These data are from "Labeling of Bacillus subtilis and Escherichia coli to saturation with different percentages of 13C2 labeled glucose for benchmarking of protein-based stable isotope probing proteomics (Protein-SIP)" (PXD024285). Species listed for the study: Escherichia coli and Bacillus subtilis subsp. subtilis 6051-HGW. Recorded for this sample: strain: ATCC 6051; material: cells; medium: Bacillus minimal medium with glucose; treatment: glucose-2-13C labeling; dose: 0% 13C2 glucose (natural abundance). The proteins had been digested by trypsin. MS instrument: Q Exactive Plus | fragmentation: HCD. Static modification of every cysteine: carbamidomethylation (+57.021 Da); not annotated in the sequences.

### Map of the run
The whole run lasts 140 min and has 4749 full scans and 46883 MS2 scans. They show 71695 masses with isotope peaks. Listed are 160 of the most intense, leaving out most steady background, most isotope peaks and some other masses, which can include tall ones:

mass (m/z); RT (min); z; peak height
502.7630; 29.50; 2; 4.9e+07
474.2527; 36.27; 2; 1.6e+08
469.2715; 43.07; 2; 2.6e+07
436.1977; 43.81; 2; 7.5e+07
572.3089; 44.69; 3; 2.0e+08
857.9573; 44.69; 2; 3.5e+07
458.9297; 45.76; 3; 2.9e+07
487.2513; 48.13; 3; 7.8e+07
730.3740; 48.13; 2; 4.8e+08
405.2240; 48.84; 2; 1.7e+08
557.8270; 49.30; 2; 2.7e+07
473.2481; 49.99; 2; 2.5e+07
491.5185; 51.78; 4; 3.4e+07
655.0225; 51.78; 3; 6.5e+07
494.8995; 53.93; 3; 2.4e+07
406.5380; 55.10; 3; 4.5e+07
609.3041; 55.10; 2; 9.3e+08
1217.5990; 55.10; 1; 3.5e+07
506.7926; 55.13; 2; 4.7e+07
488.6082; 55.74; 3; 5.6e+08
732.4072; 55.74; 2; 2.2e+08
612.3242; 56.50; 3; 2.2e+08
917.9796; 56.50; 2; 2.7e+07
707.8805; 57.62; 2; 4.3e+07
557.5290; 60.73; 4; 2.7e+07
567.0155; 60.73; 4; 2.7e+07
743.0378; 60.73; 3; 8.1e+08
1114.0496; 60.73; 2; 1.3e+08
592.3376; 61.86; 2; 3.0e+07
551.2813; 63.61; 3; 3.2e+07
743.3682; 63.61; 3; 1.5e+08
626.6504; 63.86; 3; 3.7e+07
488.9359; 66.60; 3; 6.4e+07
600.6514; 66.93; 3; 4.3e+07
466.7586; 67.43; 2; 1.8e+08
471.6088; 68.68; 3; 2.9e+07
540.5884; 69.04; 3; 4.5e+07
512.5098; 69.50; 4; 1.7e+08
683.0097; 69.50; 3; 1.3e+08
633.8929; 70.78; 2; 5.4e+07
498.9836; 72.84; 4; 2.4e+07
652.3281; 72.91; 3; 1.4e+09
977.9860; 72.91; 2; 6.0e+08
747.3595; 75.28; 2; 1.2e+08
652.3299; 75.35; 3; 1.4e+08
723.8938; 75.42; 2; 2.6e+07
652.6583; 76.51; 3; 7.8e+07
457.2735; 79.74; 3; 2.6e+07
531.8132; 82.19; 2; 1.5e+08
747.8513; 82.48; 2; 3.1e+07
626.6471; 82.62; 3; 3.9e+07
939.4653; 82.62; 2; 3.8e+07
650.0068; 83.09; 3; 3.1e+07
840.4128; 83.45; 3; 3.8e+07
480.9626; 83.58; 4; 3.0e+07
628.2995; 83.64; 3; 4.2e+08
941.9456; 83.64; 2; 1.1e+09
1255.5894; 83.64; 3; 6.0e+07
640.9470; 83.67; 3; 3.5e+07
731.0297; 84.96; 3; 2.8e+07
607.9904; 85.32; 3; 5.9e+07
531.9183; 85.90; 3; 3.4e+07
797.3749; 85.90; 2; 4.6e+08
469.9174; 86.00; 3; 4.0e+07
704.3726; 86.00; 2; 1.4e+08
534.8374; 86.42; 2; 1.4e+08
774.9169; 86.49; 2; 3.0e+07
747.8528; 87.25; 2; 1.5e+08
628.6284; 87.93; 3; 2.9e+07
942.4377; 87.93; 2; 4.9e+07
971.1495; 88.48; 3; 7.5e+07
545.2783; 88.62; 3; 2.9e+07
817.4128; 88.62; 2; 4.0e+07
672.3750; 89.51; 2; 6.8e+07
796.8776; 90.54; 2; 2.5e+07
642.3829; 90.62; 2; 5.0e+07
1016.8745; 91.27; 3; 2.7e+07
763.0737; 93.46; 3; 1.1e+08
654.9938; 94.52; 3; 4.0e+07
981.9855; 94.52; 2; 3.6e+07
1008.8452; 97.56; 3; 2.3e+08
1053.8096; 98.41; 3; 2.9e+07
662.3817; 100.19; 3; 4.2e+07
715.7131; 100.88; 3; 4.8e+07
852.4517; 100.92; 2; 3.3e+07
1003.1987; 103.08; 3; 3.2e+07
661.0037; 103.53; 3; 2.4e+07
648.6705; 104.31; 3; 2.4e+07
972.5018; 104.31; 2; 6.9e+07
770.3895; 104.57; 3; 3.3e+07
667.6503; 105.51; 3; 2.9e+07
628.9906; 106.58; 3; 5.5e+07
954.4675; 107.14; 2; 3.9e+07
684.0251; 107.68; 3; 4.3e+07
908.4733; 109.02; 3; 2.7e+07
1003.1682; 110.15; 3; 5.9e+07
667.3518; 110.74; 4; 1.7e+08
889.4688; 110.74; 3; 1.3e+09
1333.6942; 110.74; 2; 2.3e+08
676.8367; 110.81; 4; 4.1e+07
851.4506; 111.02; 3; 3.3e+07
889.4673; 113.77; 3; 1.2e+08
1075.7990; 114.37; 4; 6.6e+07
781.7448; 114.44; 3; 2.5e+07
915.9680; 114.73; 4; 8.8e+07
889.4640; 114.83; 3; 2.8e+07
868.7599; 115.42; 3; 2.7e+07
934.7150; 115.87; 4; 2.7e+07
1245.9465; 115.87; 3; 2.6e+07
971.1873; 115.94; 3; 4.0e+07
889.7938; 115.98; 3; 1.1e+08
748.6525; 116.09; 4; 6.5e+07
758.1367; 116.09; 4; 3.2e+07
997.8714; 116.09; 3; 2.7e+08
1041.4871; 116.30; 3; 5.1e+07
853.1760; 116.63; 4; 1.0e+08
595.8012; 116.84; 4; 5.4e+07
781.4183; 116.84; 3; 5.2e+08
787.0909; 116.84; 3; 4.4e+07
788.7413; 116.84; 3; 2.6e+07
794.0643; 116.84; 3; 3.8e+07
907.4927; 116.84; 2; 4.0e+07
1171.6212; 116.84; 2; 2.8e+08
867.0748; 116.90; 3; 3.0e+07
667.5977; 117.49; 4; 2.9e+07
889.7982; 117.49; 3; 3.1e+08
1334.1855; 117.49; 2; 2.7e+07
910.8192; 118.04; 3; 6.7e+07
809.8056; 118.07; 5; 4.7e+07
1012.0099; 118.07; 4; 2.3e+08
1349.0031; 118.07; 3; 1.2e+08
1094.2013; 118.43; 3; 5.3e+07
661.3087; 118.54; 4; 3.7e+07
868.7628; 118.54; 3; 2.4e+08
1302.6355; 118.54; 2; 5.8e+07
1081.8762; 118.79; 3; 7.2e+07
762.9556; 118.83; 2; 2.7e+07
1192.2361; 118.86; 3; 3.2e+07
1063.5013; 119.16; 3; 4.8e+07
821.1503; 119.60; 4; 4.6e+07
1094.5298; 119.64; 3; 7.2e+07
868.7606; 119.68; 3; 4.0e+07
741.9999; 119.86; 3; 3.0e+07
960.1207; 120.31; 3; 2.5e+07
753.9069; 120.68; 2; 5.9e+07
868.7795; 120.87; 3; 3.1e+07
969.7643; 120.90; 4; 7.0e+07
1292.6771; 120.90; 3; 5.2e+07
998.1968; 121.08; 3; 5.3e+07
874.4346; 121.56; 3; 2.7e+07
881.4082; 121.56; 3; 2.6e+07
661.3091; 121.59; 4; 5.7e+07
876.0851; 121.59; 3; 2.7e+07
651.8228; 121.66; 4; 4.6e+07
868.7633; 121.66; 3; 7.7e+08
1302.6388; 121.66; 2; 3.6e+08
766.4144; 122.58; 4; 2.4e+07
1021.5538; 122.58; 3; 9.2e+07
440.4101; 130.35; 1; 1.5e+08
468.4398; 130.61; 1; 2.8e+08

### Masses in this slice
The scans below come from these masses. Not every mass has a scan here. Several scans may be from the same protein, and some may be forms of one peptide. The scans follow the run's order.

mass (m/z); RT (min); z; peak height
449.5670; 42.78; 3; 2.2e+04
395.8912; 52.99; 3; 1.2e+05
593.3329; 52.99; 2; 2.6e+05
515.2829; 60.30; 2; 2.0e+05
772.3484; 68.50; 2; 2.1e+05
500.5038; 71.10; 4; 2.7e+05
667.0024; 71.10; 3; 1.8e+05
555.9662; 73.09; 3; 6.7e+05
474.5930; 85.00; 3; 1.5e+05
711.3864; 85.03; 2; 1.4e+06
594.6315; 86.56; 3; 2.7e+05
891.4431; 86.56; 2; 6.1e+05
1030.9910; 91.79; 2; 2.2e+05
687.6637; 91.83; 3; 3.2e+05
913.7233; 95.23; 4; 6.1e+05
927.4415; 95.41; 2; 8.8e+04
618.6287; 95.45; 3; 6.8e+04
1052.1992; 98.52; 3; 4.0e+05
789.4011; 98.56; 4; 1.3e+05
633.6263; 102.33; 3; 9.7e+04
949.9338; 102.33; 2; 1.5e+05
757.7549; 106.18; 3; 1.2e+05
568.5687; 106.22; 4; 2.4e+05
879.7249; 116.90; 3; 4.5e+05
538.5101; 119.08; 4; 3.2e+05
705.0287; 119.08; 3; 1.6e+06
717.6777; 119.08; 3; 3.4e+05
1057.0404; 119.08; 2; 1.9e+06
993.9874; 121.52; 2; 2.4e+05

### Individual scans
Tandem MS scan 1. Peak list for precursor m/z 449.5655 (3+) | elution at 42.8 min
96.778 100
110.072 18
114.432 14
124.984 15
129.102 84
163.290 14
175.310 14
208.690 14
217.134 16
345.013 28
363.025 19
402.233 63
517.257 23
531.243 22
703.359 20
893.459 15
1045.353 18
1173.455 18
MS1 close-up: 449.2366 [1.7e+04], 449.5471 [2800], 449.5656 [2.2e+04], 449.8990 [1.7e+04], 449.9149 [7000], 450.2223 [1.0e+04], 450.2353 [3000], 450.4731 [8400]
Fragment assignments: {"y4": 402.23, "y5": 517.26, "y7": 703.36, "b5": 531.24, "y1-H2O": 129.10}
Likeliest peptide: SKEGEISVDPTGK
Confidence: good, 90%
Protein: Uncharacterized protein YlxR (ylxR, P32728)

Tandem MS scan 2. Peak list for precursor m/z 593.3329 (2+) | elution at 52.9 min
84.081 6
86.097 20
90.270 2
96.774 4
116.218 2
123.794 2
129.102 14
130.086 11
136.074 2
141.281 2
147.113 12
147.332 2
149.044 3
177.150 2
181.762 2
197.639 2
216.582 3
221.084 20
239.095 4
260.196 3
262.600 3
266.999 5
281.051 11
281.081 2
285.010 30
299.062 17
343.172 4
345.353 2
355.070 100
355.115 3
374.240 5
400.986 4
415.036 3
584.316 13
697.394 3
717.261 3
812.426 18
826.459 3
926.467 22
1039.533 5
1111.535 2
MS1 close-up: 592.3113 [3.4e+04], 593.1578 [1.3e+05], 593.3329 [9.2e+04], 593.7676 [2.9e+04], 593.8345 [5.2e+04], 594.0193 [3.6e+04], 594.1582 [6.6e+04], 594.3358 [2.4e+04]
Fragment assignments: {"y1": 147.11, "y2": 260.20, "y3": 374.24, "b3": 343.17, "b5": 584.32, "b6": 697.39, "b7": 812.43, "b8": 926.47, "y1-H2O": 129.10, "y1-NH3": 130.09, "y7-NH3": 826.46, "K-NH3 immonium": 84.08, "L/I immonium": 86.10}
Likeliest peptide: RADQLIDNIK
Confidence: firm, 99%
Protein: Aldo-keto reductase IolS (iolS, P46336)

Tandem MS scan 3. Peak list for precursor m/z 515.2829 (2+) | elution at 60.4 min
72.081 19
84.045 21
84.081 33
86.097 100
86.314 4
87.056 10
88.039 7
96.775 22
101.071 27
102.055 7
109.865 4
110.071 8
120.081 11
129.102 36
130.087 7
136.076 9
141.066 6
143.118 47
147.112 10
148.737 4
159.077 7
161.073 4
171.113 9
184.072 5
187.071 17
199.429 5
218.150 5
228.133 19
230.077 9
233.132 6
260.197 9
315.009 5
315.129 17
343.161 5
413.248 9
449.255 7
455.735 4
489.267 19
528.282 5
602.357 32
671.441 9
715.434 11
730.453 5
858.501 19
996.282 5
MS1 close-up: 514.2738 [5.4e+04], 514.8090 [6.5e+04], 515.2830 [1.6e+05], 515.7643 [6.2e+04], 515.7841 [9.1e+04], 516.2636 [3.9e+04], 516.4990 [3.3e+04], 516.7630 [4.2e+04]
Relative to scan 2, the neutral mass is about 156.10 Da lighter. Shared peaks include scan 2's y1 and y2. Moved by the same mass: scan 2's b3 to 187.07 (b2 here).
Fragment assignments: {"y1": 147.11, "y2": 260.20, "y4": 489.27, "y5": 602.36, "y6": 715.43, "b2": 187.07, "b3": 315.13, "y1-H2O": 129.10, "y1-NH3": 130.09, "y7-H2O++": 413.25, "a2": 159.08, "int IDN": 343.16, "Q-NH3 immonium": 84.05, "K-NH3 immonium": 84.08, "L/I immonium": 86.10, "N immonium": 87.06, "D immonium": 88.04, "Q immonium": 101.07}
Likeliest peptide: ADQLIDNIK
Confidence: firm, 99%
Protein: Aldo-keto reductase IolS (iolS, P46336)

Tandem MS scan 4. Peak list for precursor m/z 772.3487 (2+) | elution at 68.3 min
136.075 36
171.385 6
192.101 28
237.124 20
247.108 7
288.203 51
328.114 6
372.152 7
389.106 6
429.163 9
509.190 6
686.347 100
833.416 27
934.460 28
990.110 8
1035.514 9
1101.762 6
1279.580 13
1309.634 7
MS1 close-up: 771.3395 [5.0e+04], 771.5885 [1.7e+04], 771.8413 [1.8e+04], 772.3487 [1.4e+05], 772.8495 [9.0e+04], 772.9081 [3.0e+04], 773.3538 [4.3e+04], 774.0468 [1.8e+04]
Fragment assignments: {"y2": 288.20, "y6": 686.35, "y7": 833.42, "y8": 934.46, "y9": 1035.51, "y11": 1279.58, "b4": 509.19, "b2-H2O": 247.11, "a2": 237.12, "Y immonium": 136.08}
Likeliest peptide: YTEDTTFPEGDLR
Confidence: firm, 99%
Protein: Aldo-keto reductase IolS (iolS, P46336)

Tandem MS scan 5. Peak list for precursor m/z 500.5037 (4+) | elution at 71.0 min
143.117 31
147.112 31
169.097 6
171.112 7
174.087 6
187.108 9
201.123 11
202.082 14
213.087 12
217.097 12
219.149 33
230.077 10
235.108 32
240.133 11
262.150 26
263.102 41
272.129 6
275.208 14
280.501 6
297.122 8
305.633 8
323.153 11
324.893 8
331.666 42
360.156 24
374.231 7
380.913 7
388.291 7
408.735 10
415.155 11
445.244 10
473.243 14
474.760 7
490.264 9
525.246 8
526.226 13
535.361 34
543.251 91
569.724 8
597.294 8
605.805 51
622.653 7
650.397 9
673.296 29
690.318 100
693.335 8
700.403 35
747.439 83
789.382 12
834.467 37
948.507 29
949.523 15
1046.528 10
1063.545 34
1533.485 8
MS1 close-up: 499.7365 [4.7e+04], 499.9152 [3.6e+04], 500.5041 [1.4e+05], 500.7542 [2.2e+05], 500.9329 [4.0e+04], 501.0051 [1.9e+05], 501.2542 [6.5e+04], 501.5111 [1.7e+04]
Fragment assignments: {"y1": 147.11, "y2": 275.21, "y3": 388.29, "y4": 535.36, "y5": 650.40, "y6": 747.44, "y6++": 374.23, "y7": 834.47, "y8": 948.51, "y8++": 474.76, "y9": 1063.55, "y10++": 605.81, "b5": 543.25, "b5++": 272.13, "b6": 690.32, "b7": 789.38, "y7-H2O++": 408.74, "y9-NH3": 1046.53, "y10-NH3++": 597.29, "b2-NH3": 240.13, "b5-H2O": 525.25, "b5-NH3": 526.23, "b6-NH3": 673.30, "int NS-CO": 174.09, "int NS": 202.08, "int PD": 213.09, "int ND": 230.08, "int DF-CO": 235.11, "int DF": 263.10, "int PDF": 360.16, "int QGND": 415.16}
Likeliest peptide: KQGNDFVFDNSPDFLKK
Confidence: firm, 99%
Protein: Aldo-keto reductase IolS (iolS, P46336)

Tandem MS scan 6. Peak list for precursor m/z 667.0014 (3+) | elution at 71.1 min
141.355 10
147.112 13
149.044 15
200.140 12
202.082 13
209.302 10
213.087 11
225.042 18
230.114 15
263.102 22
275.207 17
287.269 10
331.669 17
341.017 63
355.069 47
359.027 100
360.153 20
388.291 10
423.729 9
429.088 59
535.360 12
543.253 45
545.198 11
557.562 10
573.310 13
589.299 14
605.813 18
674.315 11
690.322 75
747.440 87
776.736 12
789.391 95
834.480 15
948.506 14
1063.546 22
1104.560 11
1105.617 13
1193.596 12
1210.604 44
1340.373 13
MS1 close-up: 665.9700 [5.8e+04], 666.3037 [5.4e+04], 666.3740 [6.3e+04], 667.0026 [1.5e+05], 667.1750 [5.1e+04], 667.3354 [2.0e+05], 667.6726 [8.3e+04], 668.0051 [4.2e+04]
Same neutral mass as scan 5, in a different charge state and at about the same time. Recurring here: scan 5's y2, y3, y4, y6, y7, y8, y9 and y10++.
Fragment assignments: {"y1": 147.11, "y2": 275.21, "y3": 388.29, "y4": 535.36, "y6": 747.44, "y7": 834.48, "y8": 948.51, "y9": 1063.55, "y10": 1210.60, "y10++": 605.81, "b5": 543.25, "b6": 690.32, "b7": 789.39, "y10-NH3": 1193.60, "int NS": 202.08, "int PD": 213.09, "int DF": 263.10, "int PDF": 360.15}
Likeliest peptide: KQGNDFVFDNSPDFLKK
Confidence: firm, 99%
Protein: Aldo-keto reductase IolS (iolS, P46336)

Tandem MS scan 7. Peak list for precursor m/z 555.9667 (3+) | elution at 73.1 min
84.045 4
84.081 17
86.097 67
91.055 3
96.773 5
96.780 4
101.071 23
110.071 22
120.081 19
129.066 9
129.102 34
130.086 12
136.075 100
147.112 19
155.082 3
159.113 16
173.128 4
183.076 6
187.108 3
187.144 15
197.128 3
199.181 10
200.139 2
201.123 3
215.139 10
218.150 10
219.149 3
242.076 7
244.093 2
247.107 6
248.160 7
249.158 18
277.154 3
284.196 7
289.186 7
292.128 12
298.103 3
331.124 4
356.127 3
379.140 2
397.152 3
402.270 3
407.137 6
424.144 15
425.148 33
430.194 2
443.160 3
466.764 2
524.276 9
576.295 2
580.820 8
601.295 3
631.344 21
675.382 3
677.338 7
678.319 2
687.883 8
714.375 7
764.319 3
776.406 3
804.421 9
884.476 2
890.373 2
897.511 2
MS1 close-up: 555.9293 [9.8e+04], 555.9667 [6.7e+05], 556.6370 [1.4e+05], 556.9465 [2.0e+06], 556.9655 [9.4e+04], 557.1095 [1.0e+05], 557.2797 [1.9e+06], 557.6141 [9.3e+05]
Fragment assignments: {"y1": 147.11, "y2": 218.15, "y3": 289.19, "y4": 402.27, "y6": 675.38, "y7": 804.42, "y8++": 466.76, "y9++": 524.28, "y10++": 580.82, "y11++": 631.34, "y12++": 687.88, "b2": 129.07, "b3": 292.13, "y1-H2O": 129.10, "y1-NH3": 130.09, "y2-H2O": 200.14, "y2-NH3": 201.12, "a2": 101.07, "int LT-CO": 187.14, "int LT-H2O": 197.13, "int LT": 215.14, "int YL-CO": 249.16, "int YL": 277.15, "E-H2O immonium": 84.05, "K-NH3 immonium": 84.08, "L/I immonium": 86.10, "Y immonium": 136.08}
Likeliest peptide: GAYLTLDKECILAAK
Confidence: firm, 99%
Protein: Uncharacterized protein YlxR (ylxR, P32728)

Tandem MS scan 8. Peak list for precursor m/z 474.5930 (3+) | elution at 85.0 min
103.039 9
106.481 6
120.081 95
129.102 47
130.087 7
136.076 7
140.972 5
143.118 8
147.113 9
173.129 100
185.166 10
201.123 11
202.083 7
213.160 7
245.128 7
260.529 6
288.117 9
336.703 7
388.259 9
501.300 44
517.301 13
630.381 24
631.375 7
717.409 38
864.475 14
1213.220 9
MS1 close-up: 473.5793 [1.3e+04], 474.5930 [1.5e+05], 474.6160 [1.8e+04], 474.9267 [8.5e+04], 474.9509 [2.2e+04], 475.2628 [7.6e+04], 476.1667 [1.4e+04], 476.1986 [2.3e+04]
Fragment assignments: {"y1": 147.11, "y3": 388.26, "y4": 517.30, "y5": 630.38, "y6": 717.41, "y7": 864.48, "b2": 201.12, "y1-H2O": 129.10, "y1-NH3": 130.09, "a2": 173.13, "int SN": 202.08, "F immonium": 120.08}
Likeliest peptide: SIGVSNFSLEQLK
Confidence: firm, 99%
Protein: Aldo-keto reductase IolS (iolS, P46336)

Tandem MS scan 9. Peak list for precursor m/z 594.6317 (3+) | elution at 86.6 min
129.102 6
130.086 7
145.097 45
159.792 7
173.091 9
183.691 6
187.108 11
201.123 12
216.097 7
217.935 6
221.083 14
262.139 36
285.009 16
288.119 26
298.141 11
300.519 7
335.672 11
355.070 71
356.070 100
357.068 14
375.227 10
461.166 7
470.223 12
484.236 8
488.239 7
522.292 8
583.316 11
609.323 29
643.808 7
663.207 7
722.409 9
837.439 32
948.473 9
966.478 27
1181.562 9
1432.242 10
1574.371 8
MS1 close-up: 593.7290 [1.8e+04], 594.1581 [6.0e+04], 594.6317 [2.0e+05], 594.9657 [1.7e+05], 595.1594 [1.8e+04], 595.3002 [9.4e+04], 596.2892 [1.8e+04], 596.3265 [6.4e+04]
Fragment assignments: {"y2": 262.14, "y3": 375.23, "y4": 522.29, "y5": 609.32, "y6": 722.41, "y7": 837.44, "y8": 966.48, "y10": 1181.56, "b2": 173.09, "b3": 288.12, "b5": 488.24, "y1-H2O": 129.10, "y1-NH3": 130.09, "y8-H2O": 948.47, "b5-H2O": 470.22, "b6-H2O": 583.32, "a2": 145.10, "int VT": 201.12, "int SQ": 216.10}
Likeliest peptide: TADVTLSQEDISFIDK
Confidence: firm, 99%
Protein: Aldo-keto reductase IolS (iolS, P46336)

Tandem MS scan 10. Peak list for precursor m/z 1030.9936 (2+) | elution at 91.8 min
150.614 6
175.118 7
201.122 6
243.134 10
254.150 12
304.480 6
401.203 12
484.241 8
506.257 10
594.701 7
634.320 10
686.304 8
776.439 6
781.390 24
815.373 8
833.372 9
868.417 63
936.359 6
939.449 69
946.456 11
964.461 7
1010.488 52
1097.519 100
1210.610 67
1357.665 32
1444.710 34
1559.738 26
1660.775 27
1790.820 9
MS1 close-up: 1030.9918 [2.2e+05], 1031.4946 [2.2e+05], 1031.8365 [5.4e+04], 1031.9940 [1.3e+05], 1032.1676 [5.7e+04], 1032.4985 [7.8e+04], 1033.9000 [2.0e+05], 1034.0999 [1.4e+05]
Fragment assignments: {"y1": 175.12, "y4": 506.26, "y5": 634.32, "y6": 781.39, "y7": 868.42, "y8": 939.45, "y9": 1010.49, "y10": 1097.52, "y11": 1210.61, "y12": 1357.67, "y13": 1444.71, "y14": 1559.74, "y15": 1660.78, "b4": 401.20, "b9": 964.46, "b3-H2O": 254.15, "b5-H2O": 484.24, "b7-H2O": 686.30, "b8-H2O": 833.37, "b9-H2O": 946.46, "int SL": 201.12, "int LE": 243.13}
Likeliest peptide: ASLETDSFLSAASFQETTR
Confidence: firm, 99%
Protein: DNA-directed RNA polymerase subunit beta' (rpoC, P37871)

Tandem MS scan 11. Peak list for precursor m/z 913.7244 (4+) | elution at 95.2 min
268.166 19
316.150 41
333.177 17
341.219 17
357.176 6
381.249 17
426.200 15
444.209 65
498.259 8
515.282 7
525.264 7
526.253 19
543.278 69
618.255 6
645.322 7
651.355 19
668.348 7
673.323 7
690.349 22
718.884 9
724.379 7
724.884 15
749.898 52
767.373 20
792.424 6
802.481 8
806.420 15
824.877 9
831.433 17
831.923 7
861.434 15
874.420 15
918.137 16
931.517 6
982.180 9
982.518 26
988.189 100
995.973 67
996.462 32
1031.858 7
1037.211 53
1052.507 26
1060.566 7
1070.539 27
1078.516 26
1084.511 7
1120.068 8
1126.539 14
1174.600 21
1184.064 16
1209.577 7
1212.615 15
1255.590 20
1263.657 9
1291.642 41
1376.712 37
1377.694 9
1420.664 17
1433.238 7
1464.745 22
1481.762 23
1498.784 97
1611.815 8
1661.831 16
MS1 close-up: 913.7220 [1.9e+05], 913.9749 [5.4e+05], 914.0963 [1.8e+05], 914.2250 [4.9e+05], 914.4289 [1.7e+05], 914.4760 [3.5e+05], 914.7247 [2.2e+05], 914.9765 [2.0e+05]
Fragment assignments: {"y7": 802.48, "y7+++": 268.17, "y8": 931.52, "y9": 1060.57, "y10": 1174.60, "y13": 1498.78, "y13++": 749.90, "y14": 1661.83, "y14++": 831.43, "y19++": 1070.54, "y20++": 1120.07, "y22++": 1212.62, "y24++": 1291.64, "y24+++": 861.43, "y26++": 1376.71, "y26+++": 918.14, "y27++": 1433.24, "y28++": 1481.76, "y28+++": 988.19, "y29+++": 1037.21, "b3": 316.15, "b4": 444.21, "b5": 543.28, "b6": 690.35, "b4-H2O": 426.20, "b5-H2O": 525.26, "b5-NH3": 526.25, "b6-NH3": 673.32, "a5": 515.28, "int LQV": 341.22, "int DLQ": 357.18, "int PIGL": 381.25}
Likeliest peptide: SDLQVFPIGLGTNAVGGHNLYPNLNEETGKELVR
Confidence: good, 90%
Protein: Aldo-keto reductase IolS (iolS, P46336)

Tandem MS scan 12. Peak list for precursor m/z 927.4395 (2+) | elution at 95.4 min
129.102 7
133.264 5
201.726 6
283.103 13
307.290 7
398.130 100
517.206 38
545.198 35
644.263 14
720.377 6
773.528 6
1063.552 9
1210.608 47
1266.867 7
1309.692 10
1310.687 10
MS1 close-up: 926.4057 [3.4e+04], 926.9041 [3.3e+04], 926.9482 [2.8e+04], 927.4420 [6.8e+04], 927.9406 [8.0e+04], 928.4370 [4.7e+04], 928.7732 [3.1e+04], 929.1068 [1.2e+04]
Against scan 6, the neutral mass is about 145.12 Da lighter. Shared peaks include scan 6's y10. Moved by the same mass: that scan's b5 to 398.13 (b4 here), b6 to 545.20 (b5 here), b7 to 644.26 (b6 here).
Fragment assignments: {"y10": 1210.61, "b3": 283.10, "b4": 398.13, "b5": 545.20, "b6": 644.26, "y1-H2O": 129.10, "a5": 517.21}
Likeliest peptide: [Gln->pyro-Glu]-QGNDFVFDNSPDFLKK
Confidence: good, 90%
Protein: Aldo-keto reductase IolS (iolS, P46336)

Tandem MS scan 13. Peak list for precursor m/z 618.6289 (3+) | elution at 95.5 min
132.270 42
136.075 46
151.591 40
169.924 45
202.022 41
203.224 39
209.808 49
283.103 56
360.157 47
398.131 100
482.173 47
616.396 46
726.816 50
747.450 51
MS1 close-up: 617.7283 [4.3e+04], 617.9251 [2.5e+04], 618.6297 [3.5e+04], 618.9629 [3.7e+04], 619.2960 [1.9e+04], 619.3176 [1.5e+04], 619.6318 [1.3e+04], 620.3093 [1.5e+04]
Fragment assignments: {"y6": 747.45, "b3": 283.10, "b4": 398.13, "int PDF": 360.16}
Likeliest peptide: [Gln->pyro-Glu]-QGNDFVFDNSPDFLKK
Confidence: tentative, 60%
Protein: Aldo-keto reductase IolS (iolS, P46336), if the peptide is right

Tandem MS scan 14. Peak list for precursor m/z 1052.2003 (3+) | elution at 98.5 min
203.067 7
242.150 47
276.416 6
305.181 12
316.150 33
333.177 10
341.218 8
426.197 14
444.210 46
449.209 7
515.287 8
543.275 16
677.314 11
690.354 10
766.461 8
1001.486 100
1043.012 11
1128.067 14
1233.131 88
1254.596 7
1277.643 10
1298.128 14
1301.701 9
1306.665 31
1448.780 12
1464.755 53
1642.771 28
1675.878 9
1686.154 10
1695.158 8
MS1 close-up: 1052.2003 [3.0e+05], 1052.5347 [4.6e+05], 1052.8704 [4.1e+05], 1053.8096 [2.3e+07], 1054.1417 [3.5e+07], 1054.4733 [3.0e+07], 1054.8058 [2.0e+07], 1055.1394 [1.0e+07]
Relative to scan 11, this peptide measures about 497.29 Da lighter. Shared peaks include scan 11's b3, b4, b5 and b6. Shifted by that mass, divided by the ion's charge: that scan's y10 to 677.31 (y6 here), y13 to 1001.49 (y9 here), y24++ to 1043.01 (y20++ here), y26++ to 1128.07 (y22++ here), y28++ to 1233.13 (y24++ here).
Fragment assignments: {"y3": 305.18, "y6": 677.31, "y9": 1001.49, "y11": 1277.64, "y15": 1642.77, "y20++": 1043.01, "y22++": 1128.07, "y24++": 1233.13, "y25++": 1306.67, "b2": 203.07, "b3": 316.15, "b4": 444.21, "b5": 543.28, "b6": 690.35, "y25-NH3++": 1298.13, "b4-H2O": 426.20, "a5": 515.29, "int LQ": 242.15, "int LQV": 341.22}
Likeliest peptide: SDLQVFPIGLGTNAVGGHNLYPNLNEETGK
Confidence: good, 90%
Protein: Aldo-keto reductase IolS (iolS, P46336)

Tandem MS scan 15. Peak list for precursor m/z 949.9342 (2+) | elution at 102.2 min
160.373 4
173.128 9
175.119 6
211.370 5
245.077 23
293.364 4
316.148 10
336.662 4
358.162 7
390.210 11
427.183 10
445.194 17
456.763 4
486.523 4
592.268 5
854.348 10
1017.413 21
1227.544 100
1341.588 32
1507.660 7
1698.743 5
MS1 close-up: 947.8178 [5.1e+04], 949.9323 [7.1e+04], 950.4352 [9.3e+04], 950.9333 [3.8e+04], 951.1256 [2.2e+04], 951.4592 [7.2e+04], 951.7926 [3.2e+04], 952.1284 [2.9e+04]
Fragment assignments: {"y1": 175.12, "y4": 390.21, "y6": 592.27, "y8": 854.35, "y9": 1017.41, "y11": 1227.54, "y12": 1341.59, "y15": 1698.74, "b3": 316.15, "b4": 445.19, "b4-H2O": 427.18, "a2": 173.13, "int DE": 245.08, "int LDE": 358.16}
Likeliest peptide: SLDELNPIYMMSDSGAR
Confidence: firm, 99%
Protein: DNA-directed RNA polymerase subunit beta' (rpoC, P37871)

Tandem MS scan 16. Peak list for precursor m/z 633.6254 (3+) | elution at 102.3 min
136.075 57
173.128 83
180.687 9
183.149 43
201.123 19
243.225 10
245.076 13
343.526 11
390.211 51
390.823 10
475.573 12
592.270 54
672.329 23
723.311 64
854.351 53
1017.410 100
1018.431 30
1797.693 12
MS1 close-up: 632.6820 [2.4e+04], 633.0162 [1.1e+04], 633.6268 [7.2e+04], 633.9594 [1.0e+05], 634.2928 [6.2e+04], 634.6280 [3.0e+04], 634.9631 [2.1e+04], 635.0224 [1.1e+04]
Same neutral mass as scan 15, in a different charge state and at about the same time. The peaks in common include scan 15's y4, y6, y8 and y9.
Fragment assignments: {"y4": 390.21, "y6": 592.27, "y7": 723.31, "y8": 854.35, "y9": 1017.41, "b2": 201.12, "a2": 173.13, "int DE": 245.08, "Y immonium": 136.08}
Likeliest peptide: SLDELNPIYMMSDSGAR
Confidence: good, 90%
Protein: DNA-directed RNA polymerase subunit beta' (rpoC, P37871)

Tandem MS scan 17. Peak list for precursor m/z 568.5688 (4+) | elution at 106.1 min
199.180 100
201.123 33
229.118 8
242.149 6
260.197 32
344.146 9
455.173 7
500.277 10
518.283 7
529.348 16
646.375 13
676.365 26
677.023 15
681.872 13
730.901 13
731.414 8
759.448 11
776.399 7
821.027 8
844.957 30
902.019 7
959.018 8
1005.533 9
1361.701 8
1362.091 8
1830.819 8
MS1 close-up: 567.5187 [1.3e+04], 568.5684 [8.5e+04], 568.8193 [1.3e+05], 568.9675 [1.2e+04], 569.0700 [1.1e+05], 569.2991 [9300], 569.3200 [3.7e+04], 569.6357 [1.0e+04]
Fragment assignments: {"y2": 260.20, "y4": 518.28, "y5": 646.38, "y6": 759.45, "y8": 1005.53, "y12++": 730.90, "y14++": 844.96, "y16++": 959.02, "y4-H2O": 500.28, "a2": 199.18, "int DI-CO": 201.12, "int DI": 229.12, "int LQ": 242.15, "int DID": 344.15}
Likeliest peptide: LLQDIDLVKEVDMLKEELK
Confidence: good, 90%
Protein: DNA-directed RNA polymerase subunit beta' (rpoC, P37871)

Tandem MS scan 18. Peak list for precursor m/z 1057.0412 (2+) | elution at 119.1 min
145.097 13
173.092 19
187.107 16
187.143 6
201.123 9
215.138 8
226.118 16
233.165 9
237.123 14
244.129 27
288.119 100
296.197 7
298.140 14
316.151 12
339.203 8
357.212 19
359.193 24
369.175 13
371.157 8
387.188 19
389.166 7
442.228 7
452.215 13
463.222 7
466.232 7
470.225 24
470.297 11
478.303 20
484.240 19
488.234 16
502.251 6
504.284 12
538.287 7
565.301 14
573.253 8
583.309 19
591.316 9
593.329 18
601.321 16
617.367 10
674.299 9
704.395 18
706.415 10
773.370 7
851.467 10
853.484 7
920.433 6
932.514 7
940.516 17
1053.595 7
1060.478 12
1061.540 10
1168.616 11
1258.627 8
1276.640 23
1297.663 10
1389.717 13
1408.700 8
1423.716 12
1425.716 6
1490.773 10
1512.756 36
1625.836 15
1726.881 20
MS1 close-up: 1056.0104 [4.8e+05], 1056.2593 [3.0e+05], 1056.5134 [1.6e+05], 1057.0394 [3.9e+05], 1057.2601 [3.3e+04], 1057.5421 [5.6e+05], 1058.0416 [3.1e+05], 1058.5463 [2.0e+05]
Relative to scan 9, this peptide measures about 331.19 Da heavier. Shared peaks include that scan's b2, b3 and b5. Moved by the same mass: scan 9's y2 to 593.33 (y5 here), y3 to 706.42 (y6 here), y4 to 853.48 (y7 here), y5 to 940.52 (y8 here), y6 to 1053.60 (y9 here).
Fragment assignments: {"y2": 237.12, "y4": 478.30, "y5": 593.33, "y6": 706.42, "y7": 853.48, "y8": 940.52, "y9": 1053.60, "y10": 1168.62, "y11": 1297.66, "y12": 1425.72, "y13": 1512.76, "y14": 1625.84, "y15": 1726.88, "b2": 173.09, "b3": 288.12, "b4": 387.19, "b5": 488.23, "b6": 601.32, "b10": 1060.48, "y12-NH3": 1408.70, "b4-H2O": 369.18, "b5-H2O": 470.23, "b6-H2O": 583.31, "a2": 145.10, "a4": 359.19, "int TL-CO": 187.14, "int VT": 201.12, "int TL": 215.14, "int DK": 244.13, "int DVT-H2O": 298.14, "int DVT": 316.15, "int IDK": 357.21, "int DISF": 463.22, "int IDKL": 470.30, "int FIDK": 504.28}
Likeliest peptide: TADVTLSQEDISFIDKLFA
Confidence: firm, 99%
Protein: Aldo-keto reductase IolS (iolS, P46336)

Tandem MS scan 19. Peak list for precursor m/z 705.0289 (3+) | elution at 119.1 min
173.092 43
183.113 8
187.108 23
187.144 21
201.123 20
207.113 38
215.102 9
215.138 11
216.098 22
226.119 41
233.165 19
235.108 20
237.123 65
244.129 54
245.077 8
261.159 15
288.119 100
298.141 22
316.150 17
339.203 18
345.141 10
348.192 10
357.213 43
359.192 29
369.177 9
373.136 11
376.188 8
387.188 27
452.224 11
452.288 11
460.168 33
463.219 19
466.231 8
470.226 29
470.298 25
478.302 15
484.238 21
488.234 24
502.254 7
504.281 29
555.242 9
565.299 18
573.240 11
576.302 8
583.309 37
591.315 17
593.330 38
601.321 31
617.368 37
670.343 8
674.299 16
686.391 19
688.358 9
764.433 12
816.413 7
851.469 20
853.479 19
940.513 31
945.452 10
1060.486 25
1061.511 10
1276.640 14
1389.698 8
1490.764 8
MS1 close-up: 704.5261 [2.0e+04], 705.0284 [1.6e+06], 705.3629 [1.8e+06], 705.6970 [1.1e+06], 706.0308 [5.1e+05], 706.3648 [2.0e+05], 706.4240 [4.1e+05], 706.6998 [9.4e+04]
The same neutral mass as scan 18, at another charge and at about the same time. Recurring here: that scan's b5, b6, b10, y2, y4, y5, y7 and y8.
Fragment assignments: {"y2": 237.12, "y4": 478.30, "y5": 593.33, "y7": 853.48, "y8": 940.51, "b2": 173.09, "b3": 288.12, "b4": 387.19, "b5": 488.23, "b6": 601.32, "b7": 688.36, "b8": 816.41, "b9": 945.45, "b10": 1060.49, "y5-NH3": 576.30, "b4-H2O": 369.18, "b5-H2O": 470.23, "b6-H2O": 583.31, "b7-H2O": 670.34, "a4": 359.19, "int DVT-H2O": 298.14, "int DVT": 316.15, "int SQE": 345.14, "int ISF": 348.19, "int IDK": 357.21, "int QED": 373.14, "int FID": 376.19, "int SQED": 460.17, "int DISF": 463.22, "int IDKL": 470.30, "int FIDK": 504.28}
Likeliest peptide: TADVTLSQEDISFIDKLFA
Confidence: firm, 99%
Protein: Aldo-keto reductase IolS (iolS, P46336)

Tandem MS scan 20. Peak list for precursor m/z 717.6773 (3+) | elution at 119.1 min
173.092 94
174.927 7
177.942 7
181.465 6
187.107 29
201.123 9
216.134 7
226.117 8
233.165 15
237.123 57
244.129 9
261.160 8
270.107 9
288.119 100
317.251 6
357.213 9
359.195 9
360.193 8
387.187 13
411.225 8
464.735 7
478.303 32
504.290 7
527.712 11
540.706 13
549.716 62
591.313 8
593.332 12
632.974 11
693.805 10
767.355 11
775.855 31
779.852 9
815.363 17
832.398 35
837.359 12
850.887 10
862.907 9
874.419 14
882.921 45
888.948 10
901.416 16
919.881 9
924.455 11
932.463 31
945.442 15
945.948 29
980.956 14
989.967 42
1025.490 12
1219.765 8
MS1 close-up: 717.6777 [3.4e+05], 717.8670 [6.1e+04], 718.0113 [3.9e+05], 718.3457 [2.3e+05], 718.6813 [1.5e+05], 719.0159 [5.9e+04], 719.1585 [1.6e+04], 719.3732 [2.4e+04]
Compared with scan 18, the neutral mass is about 37.94 Da heavier. Shared peaks include that scan's b2, b3, b4, y2, y4 and y5.
Fragment assignments: {"y2": 237.12, "y4": 478.30, "y5": 593.33, "y13++": 775.86, "y14++": 832.40, "y15++": 882.92, "y16++": 932.46, "y17++": 989.97, "y18++": 1025.49, "b2": 173.09, "b3": 288.12, "b4": 387.19, "b16++": 901.42, "y17-H2O++": 980.96, "b3-H2O": 270.11, "a4": 359.20, "int VT": 201.12, "int DK-CO": 216.13, "int FI-CO": 233.17, "int DK": 244.13, "int FI": 261.16, "int IDK": 357.21}
Likeliest peptide: TADVTLSQEDISFIDKLFA and a calcium ion in place of two protons (+37.947 Da), position not fixed by the fragments
Confidence: good, 90%
Protein: Aldo-keto reductase IolS (iolS, P46336)

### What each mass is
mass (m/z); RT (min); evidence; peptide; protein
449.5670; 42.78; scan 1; SKEGEISVDPTGK; ylxR
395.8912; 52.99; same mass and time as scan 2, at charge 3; RADQLIDNIK; iolS
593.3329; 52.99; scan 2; RADQLIDNIK; iolS
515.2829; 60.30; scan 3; ADQLIDNIK; iolS
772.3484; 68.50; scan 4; YTEDTTFPEGDLR; iolS
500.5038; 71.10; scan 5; KQGNDFVFDNSPDFLKK; iolS
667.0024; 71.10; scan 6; KQGNDFVFDNSPDFLKK; iolS
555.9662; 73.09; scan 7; GAYLTLDKECILAAK; ylxR
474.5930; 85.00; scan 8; SIGVSNFSLEQLK; iolS
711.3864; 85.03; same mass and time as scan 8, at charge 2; SIGVSNFSLEQLK; iolS
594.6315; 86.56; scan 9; TADVTLSQEDISFIDK; iolS
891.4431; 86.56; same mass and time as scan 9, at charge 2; TADVTLSQEDISFIDK; iolS
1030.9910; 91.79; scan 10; ASLETDSFLSAASFQETTR; rpoC
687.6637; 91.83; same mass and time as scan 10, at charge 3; ASLETDSFLSAASFQETTR; rpoC
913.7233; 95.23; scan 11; SDLQVFPIGLGTNAVGGHNLYPNLNEETGKELVR; iolS
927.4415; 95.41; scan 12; [Gln->pyro-Glu]-QGNDFVFDNSPDFLKK; iolS
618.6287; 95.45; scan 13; [Gln->pyro-Glu]-QGNDFVFDNSPDFLKK (uncertain); iolS, if the peptide is right
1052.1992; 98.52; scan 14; SDLQVFPIGLGTNAVGGHNLYPNLNEETGK; iolS
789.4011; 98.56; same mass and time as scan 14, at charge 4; SDLQVFPIGLGTNAVGGHNLYPNLNEETGK; iolS
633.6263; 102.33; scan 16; SLDELNPIYMMSDSGAR; rpoC
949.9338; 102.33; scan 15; SLDELNPIYMMSDSGAR; rpoC
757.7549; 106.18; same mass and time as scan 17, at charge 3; LLQDIDLVKEVDMLKEELK; rpoC
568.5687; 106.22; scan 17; LLQDIDLVKEVDMLKEELK; rpoC
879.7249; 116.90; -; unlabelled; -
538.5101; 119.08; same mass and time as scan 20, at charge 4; TADVTLSQEDISFIDKLFA and a calcium ion in place of two protons (+37.947 Da), position not fixed by the fragments; iolS
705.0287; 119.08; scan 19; TADVTLSQEDISFIDKLFA; iolS
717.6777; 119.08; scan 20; TADVTLSQEDISFIDKLFA with a calcium ion in place of two protons (+37.947 Da); the site is not settled; iolS
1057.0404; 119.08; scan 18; TADVTLSQEDISFIDKLFA; iolS
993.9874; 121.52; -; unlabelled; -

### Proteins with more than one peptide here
- Scans 1 and 7: 2 peptides of Uncharacterized protein YlxR (ylxR, P32728). These scans cover residues 30-42 and 47-61 of its 91 residues.
- Scans 2, 3, 4, 5, 6, 8, 9, 11, 12, 14, 18, 19 and 20: 10 peptides of Aldo-keto reductase IolS (iolS, P46336). These scans cover residues 9-42, 89-105, 151-163, 215-227 and 282-310 of its 310 residues. Scan 13 may belong here too.
- Scans 10, 15, 16 and 17: 3 peptides of DNA-directed RNA polymerase subunit beta' (rpoC, P37871). These scans cover residues 178-196, 719-735 and 1126-1144 of its 1199 residues.